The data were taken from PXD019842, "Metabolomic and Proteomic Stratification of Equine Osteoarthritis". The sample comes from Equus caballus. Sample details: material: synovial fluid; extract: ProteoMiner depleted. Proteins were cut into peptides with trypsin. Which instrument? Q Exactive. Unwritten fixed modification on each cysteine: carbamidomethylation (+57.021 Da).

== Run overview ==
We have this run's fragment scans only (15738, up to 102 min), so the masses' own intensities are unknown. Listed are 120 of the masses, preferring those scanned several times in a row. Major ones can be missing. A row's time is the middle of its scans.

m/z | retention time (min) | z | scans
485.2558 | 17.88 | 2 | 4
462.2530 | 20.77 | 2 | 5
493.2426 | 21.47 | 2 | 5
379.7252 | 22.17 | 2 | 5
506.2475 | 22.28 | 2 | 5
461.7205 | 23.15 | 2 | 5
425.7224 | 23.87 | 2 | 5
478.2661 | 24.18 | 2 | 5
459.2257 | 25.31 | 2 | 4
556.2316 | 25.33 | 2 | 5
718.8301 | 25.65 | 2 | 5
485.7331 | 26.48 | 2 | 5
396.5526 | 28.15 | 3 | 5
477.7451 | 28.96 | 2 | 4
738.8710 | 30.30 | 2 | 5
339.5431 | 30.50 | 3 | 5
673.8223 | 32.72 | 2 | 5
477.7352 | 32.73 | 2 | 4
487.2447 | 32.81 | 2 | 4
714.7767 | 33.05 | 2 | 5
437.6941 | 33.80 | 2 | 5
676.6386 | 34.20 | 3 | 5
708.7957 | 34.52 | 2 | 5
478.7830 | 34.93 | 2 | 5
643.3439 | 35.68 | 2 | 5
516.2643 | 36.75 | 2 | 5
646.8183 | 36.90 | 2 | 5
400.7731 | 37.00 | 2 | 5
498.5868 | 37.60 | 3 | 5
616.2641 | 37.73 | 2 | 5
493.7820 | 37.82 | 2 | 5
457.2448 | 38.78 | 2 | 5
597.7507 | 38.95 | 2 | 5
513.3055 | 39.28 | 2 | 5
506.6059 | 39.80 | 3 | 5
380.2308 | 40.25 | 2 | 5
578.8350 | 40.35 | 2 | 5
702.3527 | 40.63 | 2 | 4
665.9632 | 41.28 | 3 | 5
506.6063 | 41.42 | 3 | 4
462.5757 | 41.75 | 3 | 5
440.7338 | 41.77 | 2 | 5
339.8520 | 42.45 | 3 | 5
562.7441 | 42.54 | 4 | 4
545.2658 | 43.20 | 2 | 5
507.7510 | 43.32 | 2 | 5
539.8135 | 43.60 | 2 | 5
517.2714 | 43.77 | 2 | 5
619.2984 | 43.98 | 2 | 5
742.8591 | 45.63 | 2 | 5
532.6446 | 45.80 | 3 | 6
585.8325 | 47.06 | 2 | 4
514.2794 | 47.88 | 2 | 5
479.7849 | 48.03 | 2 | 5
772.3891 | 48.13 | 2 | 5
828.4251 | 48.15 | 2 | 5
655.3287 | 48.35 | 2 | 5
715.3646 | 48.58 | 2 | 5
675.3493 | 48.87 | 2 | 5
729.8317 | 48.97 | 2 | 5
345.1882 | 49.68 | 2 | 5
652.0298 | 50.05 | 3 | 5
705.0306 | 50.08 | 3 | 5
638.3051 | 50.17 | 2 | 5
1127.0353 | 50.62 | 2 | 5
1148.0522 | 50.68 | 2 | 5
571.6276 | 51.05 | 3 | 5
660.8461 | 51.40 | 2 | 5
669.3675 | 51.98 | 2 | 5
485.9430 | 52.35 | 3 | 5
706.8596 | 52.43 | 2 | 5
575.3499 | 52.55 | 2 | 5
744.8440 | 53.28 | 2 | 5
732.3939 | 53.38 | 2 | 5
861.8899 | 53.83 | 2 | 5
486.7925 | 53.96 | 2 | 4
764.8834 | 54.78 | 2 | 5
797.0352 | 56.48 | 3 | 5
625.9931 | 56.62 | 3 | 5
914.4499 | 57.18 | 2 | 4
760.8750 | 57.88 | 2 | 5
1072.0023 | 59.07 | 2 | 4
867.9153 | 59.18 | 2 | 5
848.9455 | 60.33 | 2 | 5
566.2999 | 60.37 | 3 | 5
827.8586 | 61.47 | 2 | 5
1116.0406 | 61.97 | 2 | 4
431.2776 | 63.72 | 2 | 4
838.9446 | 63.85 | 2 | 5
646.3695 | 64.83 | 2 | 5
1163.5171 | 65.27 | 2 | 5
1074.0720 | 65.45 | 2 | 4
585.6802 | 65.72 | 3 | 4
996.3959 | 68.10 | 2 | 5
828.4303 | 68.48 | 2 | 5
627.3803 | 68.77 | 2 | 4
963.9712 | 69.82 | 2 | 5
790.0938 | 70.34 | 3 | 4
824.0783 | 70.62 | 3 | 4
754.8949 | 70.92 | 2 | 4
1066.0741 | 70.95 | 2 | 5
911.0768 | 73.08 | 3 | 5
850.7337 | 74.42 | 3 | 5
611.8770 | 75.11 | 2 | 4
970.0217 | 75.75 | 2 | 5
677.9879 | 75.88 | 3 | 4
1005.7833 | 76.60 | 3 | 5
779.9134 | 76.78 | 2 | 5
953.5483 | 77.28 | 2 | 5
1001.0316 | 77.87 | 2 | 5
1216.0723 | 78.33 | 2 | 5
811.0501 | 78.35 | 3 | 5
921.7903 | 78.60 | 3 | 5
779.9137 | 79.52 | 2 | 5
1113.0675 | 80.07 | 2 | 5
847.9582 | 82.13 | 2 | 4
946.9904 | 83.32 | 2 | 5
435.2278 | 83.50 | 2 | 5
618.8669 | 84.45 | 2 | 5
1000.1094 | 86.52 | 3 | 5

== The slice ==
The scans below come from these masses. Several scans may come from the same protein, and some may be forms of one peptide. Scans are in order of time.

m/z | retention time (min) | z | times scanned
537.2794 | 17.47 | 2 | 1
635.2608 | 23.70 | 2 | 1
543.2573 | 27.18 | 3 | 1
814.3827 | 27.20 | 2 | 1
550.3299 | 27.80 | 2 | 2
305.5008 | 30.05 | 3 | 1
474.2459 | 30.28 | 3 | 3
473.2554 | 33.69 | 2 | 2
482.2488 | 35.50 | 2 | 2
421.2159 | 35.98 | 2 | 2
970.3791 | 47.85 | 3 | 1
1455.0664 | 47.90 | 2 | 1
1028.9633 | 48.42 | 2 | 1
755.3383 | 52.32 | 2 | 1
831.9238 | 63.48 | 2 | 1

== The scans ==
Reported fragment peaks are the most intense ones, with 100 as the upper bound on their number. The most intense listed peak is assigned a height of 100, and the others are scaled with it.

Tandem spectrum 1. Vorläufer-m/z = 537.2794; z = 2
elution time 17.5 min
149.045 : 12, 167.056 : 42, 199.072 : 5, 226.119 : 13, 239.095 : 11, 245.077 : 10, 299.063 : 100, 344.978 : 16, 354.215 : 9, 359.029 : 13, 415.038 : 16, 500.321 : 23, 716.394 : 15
Likeliest peptide: EDISEPQKK - probable
Assignments: b_2 = 245.077; y_4 = 500.321; y_6 = 716.394

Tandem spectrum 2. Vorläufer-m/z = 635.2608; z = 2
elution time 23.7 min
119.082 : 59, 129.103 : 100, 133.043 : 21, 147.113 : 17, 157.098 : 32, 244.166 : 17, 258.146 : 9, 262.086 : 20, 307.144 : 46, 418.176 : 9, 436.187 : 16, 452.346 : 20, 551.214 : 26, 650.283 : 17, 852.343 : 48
Likeliest peptide: GVTCSDVDECK - secure
Assignments: a_2 = 129.103; imm(C(cam)) = 133.043; y_1 = 147.113; b_2 = 157.098; b_3 = 258.146; internal-TC = 262.086; y_2 = 307.144; b_4 = 418.176; y_3 = 436.187; y_4 = 551.214; y_5 = 650.283; y_7 = 852.343

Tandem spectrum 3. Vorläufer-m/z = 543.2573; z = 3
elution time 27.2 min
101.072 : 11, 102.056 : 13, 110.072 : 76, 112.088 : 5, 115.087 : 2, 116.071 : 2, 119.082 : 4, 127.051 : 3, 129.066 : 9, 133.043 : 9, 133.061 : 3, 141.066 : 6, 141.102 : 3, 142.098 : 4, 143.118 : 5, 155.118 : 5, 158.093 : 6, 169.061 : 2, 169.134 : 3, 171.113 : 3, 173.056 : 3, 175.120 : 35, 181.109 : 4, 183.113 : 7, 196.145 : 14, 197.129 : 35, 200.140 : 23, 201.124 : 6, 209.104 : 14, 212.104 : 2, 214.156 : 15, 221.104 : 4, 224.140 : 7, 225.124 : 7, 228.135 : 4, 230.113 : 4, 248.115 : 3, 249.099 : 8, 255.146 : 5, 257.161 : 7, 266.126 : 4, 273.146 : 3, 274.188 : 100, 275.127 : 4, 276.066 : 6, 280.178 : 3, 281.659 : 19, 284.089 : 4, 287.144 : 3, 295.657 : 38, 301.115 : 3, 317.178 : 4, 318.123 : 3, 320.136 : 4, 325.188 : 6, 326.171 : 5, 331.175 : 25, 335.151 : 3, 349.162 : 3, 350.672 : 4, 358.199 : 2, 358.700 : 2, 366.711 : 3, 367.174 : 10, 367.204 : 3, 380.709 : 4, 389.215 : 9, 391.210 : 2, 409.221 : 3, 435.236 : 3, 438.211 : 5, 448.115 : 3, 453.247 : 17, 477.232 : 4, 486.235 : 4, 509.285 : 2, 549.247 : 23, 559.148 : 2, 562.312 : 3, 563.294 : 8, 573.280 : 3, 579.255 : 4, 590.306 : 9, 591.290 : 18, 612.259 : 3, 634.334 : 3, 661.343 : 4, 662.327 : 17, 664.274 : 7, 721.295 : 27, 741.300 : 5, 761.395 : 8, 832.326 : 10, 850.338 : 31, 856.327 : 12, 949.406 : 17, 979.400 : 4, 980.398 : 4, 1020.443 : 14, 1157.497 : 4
Likeliest peptide: QLTQHAVEGDCDVR - secure
Assignments: a_1 = 101.072; imm(E) = 102.056; imm(H) = 110.072; imm(R-17) = 112.088; imm(C(cam)) = 133.043; internal-AV-28 = 143.118; y_1-17 = 158.093; internal-AV = 171.113; internal-GD = 173.056; y_1 = 175.120; internal-HA-28 = 181.109; internal-HA = 209.104; internal-TQ-18 = 212.104; a_2 = 214.156; b_2-18 = 224.140; b_2-17 = 225.124; internal-TQ = 230.113; y_2-17 = 257.161; internal-QH = 266.126; y_2 = 274.188; y_4(2+) = 275.127; internal-DC = 276.066; b_5-18(2+) = 295.657; b_3-18 = 325.188; b_3-17 = 326.171; b_6-18(2+) = 331.175; internal-TQH-18 = 349.162; internal-TQH = 367.174; b_7-18(2+) = 380.709; y_3 = 389.215; internal-TQHA = 438.211; internal-GDCD = 448.115; b_4-18 = 453.247; y_4 = 549.247; y_10(2+) = 579.255; b_5-18 = 590.306; b_5-17 = 591.290; b_6-18 = 661.343; b_6-17 = 662.327; y_5 = 664.274; y_6 = 721.295; b_7-17 = 761.395; y_7-18 = 832.326; y_7 = 850.338; y_8 = 949.406; y_9 = 1020.443; y_10 = 1157.497

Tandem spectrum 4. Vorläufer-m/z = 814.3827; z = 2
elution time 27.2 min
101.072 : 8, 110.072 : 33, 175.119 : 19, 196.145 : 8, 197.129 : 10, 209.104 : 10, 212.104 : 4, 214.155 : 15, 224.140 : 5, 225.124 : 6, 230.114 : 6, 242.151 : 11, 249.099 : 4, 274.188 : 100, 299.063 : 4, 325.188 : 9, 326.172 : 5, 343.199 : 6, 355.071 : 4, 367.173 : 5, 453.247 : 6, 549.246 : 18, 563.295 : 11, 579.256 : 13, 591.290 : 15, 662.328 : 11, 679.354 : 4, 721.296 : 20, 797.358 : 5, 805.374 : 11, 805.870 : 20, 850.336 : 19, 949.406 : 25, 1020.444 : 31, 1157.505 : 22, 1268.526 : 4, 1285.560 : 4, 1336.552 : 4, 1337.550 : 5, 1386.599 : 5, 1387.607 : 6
The same neutral mass as scan 3, in a different charge state and at about the same time. Shared peaks include scan 3's y_2, y_4, y_6, y_7, y_8, y_9, y_10 and y_10(2+).
Likeliest peptide: QLTQHAVEGDCDVR - secure
Assignments: a_1 = 101.072; imm(H) = 110.072; y_1 = 175.119; internal-HA = 209.104; internal-TQ-18 = 212.104; a_2 = 214.155; b_2-18 = 224.140; b_2-17 = 225.124; internal-TQ = 230.114; b_2 = 242.151; y_2 = 274.188; b_3-18 = 325.188; b_3-17 = 326.172; b_3 = 343.199; internal-TQH = 367.173; b_4-18 = 453.247; y_4 = 549.246; y_10(2+) = 579.256; b_5-17 = 591.290; b_6-17 = 662.328; b_6 = 679.354; y_6 = 721.296; precursor-18(2+) = 805.374; precursor-17(2+) = 805.870; y_7 = 850.336; y_8 = 949.406; y_9 = 1020.444; y_10 = 1157.505; y_11-17 = 1268.526; y_11 = 1285.560; b_12-18 = 1336.552; b_12-17 = 1337.550; y_12 = 1386.599; y_12+i = 1387.607

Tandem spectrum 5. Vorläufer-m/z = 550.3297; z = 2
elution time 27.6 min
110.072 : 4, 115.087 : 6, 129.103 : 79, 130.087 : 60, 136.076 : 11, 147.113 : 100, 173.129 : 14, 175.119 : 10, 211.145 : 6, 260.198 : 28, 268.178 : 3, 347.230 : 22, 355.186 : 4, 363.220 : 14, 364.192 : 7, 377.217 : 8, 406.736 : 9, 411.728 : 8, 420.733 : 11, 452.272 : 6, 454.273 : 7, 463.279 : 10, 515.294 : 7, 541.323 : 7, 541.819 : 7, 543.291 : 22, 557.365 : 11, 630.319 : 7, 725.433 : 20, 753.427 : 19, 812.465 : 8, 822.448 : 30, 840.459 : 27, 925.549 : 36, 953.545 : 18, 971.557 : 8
Likeliest peptide: KREEPLSLK - favoured
Assignments: y_1-18 = 129.103; y_1-17 = 130.087; y_1 = 147.113; internal-PL = 211.145; y_2 = 260.198; b_2-17 = 268.178; y_3 = 347.230; b_6(2+) = 377.217; b_7-18(2+) = 411.728; b_7(2+) = 420.733; a_4 = 515.294; precursor-18(2+) = 541.323; precursor-17(2+) = 541.819; b_4 = 543.291; y_5 = 557.365; a_6 = 725.433; b_6 = 753.427; a_7 = 812.465; b_7-18 = 822.448; b_7 = 840.459; a_8 = 925.549; b_8 = 953.545; y_8 = 971.557

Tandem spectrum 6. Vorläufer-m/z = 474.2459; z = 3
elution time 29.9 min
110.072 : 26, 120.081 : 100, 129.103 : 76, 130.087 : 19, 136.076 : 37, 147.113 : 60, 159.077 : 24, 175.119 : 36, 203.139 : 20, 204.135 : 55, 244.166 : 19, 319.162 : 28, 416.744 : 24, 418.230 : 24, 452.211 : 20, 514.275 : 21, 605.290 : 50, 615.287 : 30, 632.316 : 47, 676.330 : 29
Likeliest peptide: none found

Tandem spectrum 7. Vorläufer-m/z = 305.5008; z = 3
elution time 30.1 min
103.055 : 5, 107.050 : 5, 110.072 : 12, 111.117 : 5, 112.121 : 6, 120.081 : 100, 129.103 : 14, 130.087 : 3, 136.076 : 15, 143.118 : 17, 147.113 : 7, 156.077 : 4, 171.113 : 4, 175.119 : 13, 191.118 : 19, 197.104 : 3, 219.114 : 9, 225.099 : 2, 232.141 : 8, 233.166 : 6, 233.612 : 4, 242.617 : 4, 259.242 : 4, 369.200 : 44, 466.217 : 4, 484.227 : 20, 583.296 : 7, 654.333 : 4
Likeliest peptide: IFAVN(+0.98)HGR - secure
Assignments: imm(H) = 110.072; imm(F) = 120.081; internal-AV-28 = 143.118; internal-AV = 171.113; y_1 = 175.119; internal-FA-28 = 191.118; internal-FA = 219.114; y_2 = 232.141; a_2 = 233.166; y_4(2+) = 242.617; y_3 = 369.200; y_4-18 = 466.217; y_4 = 484.227; y_5 = 583.296; y_6 = 654.333

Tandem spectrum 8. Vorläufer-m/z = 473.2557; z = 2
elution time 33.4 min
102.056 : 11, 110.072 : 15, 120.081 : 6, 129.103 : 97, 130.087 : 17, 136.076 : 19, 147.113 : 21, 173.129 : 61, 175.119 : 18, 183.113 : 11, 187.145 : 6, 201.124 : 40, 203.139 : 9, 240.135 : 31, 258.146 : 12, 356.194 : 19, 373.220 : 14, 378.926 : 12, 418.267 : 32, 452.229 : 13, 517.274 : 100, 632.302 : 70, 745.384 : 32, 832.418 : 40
Likeliest peptide: LSLDGSPTR - secure
Assignments: a_2 = 173.129; y_1 = 175.119; b_2-18 = 183.113; b_2 = 201.124; y_3-17 = 356.194; y_3 = 373.220; y_5 = 517.274; y_6 = 632.302; y_7 = 745.384; y_8 = 832.418

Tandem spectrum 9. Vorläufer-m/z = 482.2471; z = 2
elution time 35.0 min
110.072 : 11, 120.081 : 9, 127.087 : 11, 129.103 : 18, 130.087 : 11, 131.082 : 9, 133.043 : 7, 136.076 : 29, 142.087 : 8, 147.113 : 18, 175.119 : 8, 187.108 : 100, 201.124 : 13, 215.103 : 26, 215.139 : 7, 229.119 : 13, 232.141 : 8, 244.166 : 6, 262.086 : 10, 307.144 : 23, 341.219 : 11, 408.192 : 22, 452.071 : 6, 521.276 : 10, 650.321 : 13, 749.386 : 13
Likeliest peptide: DVVEITCK - secure
Assignments: y_1-18 = 129.103; y_1-17 = 130.087; imm(C(cam)) = 133.043; y_1 = 147.113; a_2 = 187.108; internal-VE-28 = 201.124; b_2 = 215.103; internal-IT = 215.139; internal-VE = 229.119; internal-TC = 262.086; y_2 = 307.144; y_3 = 408.192; y_4 = 521.276; y_5 = 650.321; y_6 = 749.386

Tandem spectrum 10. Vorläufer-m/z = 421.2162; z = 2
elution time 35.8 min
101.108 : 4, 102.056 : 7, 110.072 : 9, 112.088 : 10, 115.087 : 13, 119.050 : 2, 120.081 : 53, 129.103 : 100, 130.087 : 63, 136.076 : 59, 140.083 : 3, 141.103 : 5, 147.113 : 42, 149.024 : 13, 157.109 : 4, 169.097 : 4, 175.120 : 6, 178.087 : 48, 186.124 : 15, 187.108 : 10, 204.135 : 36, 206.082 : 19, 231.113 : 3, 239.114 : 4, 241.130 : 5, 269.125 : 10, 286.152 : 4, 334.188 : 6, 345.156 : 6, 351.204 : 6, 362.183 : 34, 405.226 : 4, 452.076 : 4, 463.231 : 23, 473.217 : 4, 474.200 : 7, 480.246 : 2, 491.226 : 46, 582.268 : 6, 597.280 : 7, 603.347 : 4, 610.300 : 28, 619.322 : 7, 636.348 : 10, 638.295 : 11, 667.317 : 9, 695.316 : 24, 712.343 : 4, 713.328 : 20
Likeliest peptide: not identified

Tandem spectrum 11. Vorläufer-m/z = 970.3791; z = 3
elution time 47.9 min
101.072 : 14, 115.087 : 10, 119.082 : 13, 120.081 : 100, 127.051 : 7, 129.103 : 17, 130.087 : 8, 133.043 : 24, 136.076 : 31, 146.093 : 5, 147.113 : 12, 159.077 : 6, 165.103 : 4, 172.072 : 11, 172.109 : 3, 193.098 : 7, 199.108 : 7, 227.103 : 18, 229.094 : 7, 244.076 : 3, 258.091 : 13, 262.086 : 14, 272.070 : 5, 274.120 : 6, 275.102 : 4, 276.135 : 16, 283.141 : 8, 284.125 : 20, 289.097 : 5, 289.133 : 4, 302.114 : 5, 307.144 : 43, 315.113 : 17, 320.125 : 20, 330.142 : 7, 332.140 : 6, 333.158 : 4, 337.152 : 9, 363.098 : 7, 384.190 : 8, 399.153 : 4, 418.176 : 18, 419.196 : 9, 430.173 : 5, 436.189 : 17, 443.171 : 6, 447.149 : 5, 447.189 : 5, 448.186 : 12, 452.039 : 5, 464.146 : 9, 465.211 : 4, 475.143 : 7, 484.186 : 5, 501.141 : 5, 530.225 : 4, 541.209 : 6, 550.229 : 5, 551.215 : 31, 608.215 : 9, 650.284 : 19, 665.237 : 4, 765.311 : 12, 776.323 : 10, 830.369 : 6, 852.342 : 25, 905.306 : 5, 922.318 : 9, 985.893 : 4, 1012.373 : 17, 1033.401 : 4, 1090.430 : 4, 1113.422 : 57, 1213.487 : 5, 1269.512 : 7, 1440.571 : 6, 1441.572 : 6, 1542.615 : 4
Relative to scan 2, the neutral mass is about 1639.61 Da heavier. The peaks in common include scan 2's y_1, y_2, y_3, y_4, y_5 and y_7.
Likeliest peptide: DGFQCGPCPEGYTGNGVTCSDVDECK - secure
Assignments: imm(Q) = 101.072; imm(F) = 120.081; y_1-18 = 129.103; y_1-17 = 130.087; imm(C(cam)) = 133.043; imm(Y) = 136.076; y_1 = 147.113; internal-TG = 159.077; internal-GN = 172.072; internal-PE-28 = 199.108; internal-PE = 227.103; internal-GNG = 229.094; internal-TC-18 = 244.076; internal-PC = 258.091; internal-TC = 262.086; internal-FQ = 276.135; internal-PEG = 284.125; internal-QC = 289.097; y_2-18 = 289.133; b_3-18 = 302.114; y_2 = 307.144; internal-CGP = 315.113; b_3 = 320.125; internal-TGNG = 330.142; internal-GFQ = 333.158; internal-CSD = 363.098; y_3-18 = 418.176; b_4-18 = 430.173; y_3 = 436.189; internal-QCGP = 443.171; internal-PEGY = 447.189; b_4 = 448.186; internal-TCSD = 464.146; internal-CGPC = 475.143; internal-PCPE = 484.186; internal-PCPEG = 541.209; y_4 = 551.215; b_5 = 608.215; y_5 = 650.284; b_6 = 665.237; y_6 = 765.311; y_7 = 852.342; b_8 = 922.318; y_18-17(2+) = 985.893; y_8 = 1012.373; y_9 = 1113.422; y_11 = 1269.512; y_13 = 1440.571; y_13+i = 1441.572

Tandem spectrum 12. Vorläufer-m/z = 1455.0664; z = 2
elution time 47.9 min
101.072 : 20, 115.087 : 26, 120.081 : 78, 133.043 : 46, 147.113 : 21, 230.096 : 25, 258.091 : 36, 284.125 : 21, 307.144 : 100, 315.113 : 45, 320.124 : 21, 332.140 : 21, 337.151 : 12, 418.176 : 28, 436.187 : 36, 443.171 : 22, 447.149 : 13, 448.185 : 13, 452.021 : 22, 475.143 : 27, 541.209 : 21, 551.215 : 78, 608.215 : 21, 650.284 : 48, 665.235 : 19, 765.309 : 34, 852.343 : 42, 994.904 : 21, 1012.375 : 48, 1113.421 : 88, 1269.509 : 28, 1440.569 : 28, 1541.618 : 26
The same neutral mass as scan 11, at another charge and at about the same time. The peaks in common include that scan's y_4, y_5, y_6, y_7, y_8, y_9, y_11 and y_13.
Likeliest peptide: DGFQCGPCPEGYTGNGVTCSDVDECK - secure
Assignments: imm(Q) = 101.072; imm(F) = 120.081; imm(C(cam)) = 133.043; y_1 = 147.113; internal-PC-28 = 230.096; internal-PC = 258.091; internal-PEG = 284.125; y_2 = 307.144; internal-CGP = 315.113; b_3 = 320.124; y_3-18 = 418.176; y_3 = 436.187; internal-QCGP = 443.171; b_4 = 448.185; internal-CGPC = 475.143; internal-PCPEG = 541.209; y_4 = 551.215; b_5 = 608.215; y_5 = 650.284; b_6 = 665.235; y_6 = 765.309; y_7 = 852.343; y_8 = 1012.375; y_9 = 1113.421; y_11 = 1269.509; y_13 = 1440.569; y_14 = 1541.618

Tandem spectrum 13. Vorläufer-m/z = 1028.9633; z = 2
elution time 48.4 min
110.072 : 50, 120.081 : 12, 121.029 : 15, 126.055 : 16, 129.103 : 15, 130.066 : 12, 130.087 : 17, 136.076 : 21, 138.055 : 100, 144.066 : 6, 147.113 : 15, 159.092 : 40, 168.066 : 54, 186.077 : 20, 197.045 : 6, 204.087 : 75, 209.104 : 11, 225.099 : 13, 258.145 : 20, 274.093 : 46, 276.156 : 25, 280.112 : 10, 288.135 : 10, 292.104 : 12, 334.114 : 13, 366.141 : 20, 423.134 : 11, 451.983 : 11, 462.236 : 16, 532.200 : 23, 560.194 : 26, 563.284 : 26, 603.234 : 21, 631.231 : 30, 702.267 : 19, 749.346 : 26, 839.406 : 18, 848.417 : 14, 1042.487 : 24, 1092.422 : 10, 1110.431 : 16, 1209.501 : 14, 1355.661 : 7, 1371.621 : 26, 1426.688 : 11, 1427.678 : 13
Likeliest peptide: CFDHAAGTSYVVGETWEK - secure
Assignments: imm(H) = 110.072; imm(F) = 120.081; y_1-18 = 129.103; y_1-17 = 130.087; imm(Y) = 136.076; y_1 = 147.113; imm(W) = 159.092; internal-HA = 209.104; y_2-18 = 258.145; y_2 = 276.156; a_2 = 280.112; internal-TW = 288.135; b_3 = 423.134; y_3 = 462.236; a_4 = 532.200; b_4 = 560.194; y_4 = 563.284; a_5 = 603.234; b_5 = 631.231; b_6 = 702.267; y_6 = 749.346; y_7 = 848.417; b_10-18 = 1092.422; b_10 = 1110.431; b_11 = 1209.501; y_12 = 1355.661; y_13 = 1426.688

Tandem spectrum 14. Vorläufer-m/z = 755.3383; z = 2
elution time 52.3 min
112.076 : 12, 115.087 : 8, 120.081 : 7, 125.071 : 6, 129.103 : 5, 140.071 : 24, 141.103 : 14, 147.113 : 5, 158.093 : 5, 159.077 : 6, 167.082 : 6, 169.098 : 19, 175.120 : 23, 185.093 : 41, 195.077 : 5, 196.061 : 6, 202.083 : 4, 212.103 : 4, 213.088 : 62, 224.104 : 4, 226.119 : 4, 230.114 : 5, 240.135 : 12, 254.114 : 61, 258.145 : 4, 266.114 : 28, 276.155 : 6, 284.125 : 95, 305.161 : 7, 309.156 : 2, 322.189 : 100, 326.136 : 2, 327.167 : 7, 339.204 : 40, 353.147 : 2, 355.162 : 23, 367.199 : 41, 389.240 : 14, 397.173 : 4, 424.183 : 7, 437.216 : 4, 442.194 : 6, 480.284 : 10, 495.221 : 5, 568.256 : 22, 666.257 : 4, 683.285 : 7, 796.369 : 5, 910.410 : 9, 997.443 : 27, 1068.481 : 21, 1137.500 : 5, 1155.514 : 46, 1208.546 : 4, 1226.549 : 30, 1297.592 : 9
Likeliest peptide: DPAASASNLDMDFR - secure
Assignments: imm(F) = 120.081; internal-PA-28 = 141.103; y_1-17 = 158.093; internal-AS = 159.077; internal-PA = 169.098; y_1 = 175.120; a_2 = 185.093; b_2-18 = 195.077; internal-SN = 202.083; internal-AAS-18 = 212.103; b_2 = 213.088; internal-AAS = 230.114; internal-PAA = 240.135; b_3-18 = 266.114; b_3 = 284.125; y_2-17 = 305.161; y_2 = 322.189; a_4 = 327.167; b_4 = 355.162; b_5-18 = 424.183; y_3 = 437.216; b_5 = 442.194; b_6-18 = 495.221; y_4 = 568.256; y_5-17 = 666.257; y_5 = 683.285; y_6 = 796.369; y_7 = 910.410; y_8 = 997.443; y_9 = 1068.481; y_10-18 = 1137.500; y_10 = 1155.514; y_11-18 = 1208.546; y_11 = 1226.549; y_12 = 1297.592

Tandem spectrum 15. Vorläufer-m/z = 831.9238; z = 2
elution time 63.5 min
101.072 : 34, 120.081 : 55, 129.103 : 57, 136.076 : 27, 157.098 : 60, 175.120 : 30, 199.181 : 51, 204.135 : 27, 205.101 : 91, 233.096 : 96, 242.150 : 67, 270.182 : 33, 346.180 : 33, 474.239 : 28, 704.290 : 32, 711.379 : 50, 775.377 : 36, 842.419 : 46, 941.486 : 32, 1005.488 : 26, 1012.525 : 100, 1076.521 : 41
Likeliest peptide: TMLQIAVMPM(+15.99)LNER - secure
Assignments: imm(Q) = 101.072; y_1 = 175.120; a_2 = 205.101; b_2 = 233.096; b_3 = 346.180; b_4 = 474.239; y_6-64 = 711.379; y_6 = 775.377; y_7-64 = 842.419; y_8-64 = 941.486; y_8 = 1005.488; y_9-64 = 1012.525; y_9 = 1076.521

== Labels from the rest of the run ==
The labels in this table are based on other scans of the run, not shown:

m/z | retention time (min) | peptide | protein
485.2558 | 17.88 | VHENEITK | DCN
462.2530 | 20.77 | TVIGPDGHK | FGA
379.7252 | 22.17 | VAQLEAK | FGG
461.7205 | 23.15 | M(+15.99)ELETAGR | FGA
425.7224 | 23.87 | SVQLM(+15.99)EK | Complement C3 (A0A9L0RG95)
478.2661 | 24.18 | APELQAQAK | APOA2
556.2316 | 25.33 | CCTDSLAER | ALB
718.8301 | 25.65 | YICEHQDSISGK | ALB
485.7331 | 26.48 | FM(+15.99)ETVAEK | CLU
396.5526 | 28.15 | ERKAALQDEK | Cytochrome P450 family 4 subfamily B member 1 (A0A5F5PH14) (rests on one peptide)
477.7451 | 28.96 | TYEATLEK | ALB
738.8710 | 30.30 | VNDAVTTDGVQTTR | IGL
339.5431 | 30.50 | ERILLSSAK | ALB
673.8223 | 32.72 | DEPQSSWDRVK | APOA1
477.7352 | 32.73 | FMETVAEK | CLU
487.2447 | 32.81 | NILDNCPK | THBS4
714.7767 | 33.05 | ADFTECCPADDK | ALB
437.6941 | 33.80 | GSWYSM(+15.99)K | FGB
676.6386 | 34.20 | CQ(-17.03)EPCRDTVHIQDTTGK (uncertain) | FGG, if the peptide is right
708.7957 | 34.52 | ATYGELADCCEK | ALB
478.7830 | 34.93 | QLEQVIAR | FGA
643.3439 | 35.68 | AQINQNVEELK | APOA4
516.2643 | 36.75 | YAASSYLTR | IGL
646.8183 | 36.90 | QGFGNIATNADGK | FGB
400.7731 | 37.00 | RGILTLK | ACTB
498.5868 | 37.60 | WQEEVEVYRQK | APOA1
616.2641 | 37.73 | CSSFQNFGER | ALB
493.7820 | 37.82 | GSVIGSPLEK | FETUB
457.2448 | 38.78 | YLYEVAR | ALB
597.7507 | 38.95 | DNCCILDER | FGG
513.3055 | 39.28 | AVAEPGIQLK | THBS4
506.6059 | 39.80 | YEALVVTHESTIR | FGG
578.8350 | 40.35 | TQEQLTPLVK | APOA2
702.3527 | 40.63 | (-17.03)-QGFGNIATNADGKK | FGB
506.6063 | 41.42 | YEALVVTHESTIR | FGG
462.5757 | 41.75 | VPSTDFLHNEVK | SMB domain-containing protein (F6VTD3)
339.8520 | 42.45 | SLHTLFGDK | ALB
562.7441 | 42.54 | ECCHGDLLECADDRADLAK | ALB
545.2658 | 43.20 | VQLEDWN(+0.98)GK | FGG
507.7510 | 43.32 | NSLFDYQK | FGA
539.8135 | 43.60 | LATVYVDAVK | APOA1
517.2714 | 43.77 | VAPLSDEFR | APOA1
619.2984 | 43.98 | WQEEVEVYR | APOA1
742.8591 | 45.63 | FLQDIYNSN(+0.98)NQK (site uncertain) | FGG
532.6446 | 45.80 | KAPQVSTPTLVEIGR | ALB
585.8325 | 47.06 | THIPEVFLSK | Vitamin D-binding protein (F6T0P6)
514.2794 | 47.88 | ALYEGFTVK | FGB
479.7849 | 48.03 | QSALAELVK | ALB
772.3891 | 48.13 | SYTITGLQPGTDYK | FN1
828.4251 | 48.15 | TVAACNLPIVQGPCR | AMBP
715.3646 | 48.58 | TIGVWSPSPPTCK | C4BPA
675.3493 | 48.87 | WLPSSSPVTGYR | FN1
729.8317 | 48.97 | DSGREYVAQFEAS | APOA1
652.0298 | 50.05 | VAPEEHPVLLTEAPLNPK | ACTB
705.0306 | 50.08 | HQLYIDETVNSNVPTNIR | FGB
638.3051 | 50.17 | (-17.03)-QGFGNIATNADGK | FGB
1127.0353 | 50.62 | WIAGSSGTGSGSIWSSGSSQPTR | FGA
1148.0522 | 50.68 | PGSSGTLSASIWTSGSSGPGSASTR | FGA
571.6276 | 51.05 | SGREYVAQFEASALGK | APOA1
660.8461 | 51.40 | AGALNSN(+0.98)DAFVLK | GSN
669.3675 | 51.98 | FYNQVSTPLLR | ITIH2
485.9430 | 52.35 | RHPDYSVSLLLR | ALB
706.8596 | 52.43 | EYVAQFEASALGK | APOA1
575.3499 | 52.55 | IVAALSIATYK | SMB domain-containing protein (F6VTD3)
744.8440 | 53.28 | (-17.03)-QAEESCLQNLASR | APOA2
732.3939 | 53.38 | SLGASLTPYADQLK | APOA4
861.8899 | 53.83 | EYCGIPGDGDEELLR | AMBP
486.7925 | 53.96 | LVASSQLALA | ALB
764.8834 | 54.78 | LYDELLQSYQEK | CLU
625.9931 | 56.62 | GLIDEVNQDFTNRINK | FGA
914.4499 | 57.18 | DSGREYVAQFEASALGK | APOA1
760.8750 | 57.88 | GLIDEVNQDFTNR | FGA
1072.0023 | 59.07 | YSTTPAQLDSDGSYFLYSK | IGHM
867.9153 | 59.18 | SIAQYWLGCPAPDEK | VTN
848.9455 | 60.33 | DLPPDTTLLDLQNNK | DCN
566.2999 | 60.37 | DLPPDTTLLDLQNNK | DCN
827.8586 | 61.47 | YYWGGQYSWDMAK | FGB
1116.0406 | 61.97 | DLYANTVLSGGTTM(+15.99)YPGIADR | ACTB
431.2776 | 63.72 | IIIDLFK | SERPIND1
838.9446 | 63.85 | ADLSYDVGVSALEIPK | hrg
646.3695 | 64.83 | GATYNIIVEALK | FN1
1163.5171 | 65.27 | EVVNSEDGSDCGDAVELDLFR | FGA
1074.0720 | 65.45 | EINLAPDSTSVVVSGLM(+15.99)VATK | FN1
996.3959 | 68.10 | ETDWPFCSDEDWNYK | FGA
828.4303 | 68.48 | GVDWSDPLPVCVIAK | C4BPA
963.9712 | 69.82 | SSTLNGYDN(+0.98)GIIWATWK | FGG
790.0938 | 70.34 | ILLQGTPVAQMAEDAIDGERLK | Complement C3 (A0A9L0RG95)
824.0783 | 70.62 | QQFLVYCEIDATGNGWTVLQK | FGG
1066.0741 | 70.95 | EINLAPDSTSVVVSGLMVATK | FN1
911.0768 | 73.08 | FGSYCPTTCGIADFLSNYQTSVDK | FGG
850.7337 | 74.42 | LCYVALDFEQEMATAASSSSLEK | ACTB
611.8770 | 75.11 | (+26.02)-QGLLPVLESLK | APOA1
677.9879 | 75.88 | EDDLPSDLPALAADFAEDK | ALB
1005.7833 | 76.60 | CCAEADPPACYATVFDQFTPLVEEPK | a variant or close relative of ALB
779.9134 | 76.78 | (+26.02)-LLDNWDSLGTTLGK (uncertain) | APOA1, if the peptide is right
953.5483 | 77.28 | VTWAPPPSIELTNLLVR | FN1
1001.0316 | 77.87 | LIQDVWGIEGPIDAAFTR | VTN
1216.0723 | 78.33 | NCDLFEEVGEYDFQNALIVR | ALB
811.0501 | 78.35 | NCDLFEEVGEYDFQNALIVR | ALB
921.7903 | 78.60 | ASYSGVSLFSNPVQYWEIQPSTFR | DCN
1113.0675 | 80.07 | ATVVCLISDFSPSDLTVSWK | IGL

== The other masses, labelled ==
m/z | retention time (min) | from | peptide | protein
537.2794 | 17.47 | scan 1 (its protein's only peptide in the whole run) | EDISEPQKK | SPARCL1 (rests on one peptide)
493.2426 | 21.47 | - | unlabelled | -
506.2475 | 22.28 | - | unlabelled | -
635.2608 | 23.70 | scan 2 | GVTCSDVDECK | THBS4
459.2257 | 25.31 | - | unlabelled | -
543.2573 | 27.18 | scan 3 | QLTQHAVEGDCDVR | AHSG
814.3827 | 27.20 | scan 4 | QLTQHAVEGDCDVR | AHSG
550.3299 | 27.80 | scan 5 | KREEPLSLK (uncertain) | -
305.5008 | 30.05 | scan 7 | IFAVN(+0.98)HGR | FN1
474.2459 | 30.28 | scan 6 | unlabelled | -
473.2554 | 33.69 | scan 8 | LSLDGSPTR | KLKB1
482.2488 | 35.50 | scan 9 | DVVEITCK | C1S
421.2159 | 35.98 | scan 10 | unlabelled | -
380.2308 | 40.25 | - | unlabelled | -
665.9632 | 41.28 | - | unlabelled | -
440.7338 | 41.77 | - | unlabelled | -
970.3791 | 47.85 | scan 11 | DGFQCGPCPEGYTGNGVTCSDVDECK | THBS4
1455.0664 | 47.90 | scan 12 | DGFQCGPCPEGYTGNGVTCSDVDECK | THBS4
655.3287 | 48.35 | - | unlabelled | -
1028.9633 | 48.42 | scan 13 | CFDHAAGTSYVVGETWEK | FN1
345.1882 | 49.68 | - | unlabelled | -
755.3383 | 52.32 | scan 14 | DPAASASNLDMDFR | PLTP
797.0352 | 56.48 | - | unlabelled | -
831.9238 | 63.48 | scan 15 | TMLQIAVMPM(+15.99)LNER | PLTP
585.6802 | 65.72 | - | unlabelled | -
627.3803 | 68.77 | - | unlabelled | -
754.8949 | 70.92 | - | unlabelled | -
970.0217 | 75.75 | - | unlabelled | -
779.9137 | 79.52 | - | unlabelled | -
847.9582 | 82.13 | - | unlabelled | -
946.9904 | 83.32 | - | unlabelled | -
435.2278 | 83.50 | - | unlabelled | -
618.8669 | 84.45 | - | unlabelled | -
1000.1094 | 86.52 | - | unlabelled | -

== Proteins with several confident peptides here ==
- Scans 2, 11 and 12: 2 peptides of Thrombospondin-4 (THBS4, F7E0P3). These scans cover residues 306-331 of its 961 residues.
- Scans 7 and 13: 2 peptides of Fibronectin (FN1, Q28377). These scans cover residues 186-203 and 977-984 of its 2477 residues.
- Scans 14 and 15: 2 peptides of Phospholipid transfer protein (PLTP, F7CR03). These scans cover residues 273-286 and 467-480 of its 547 residues.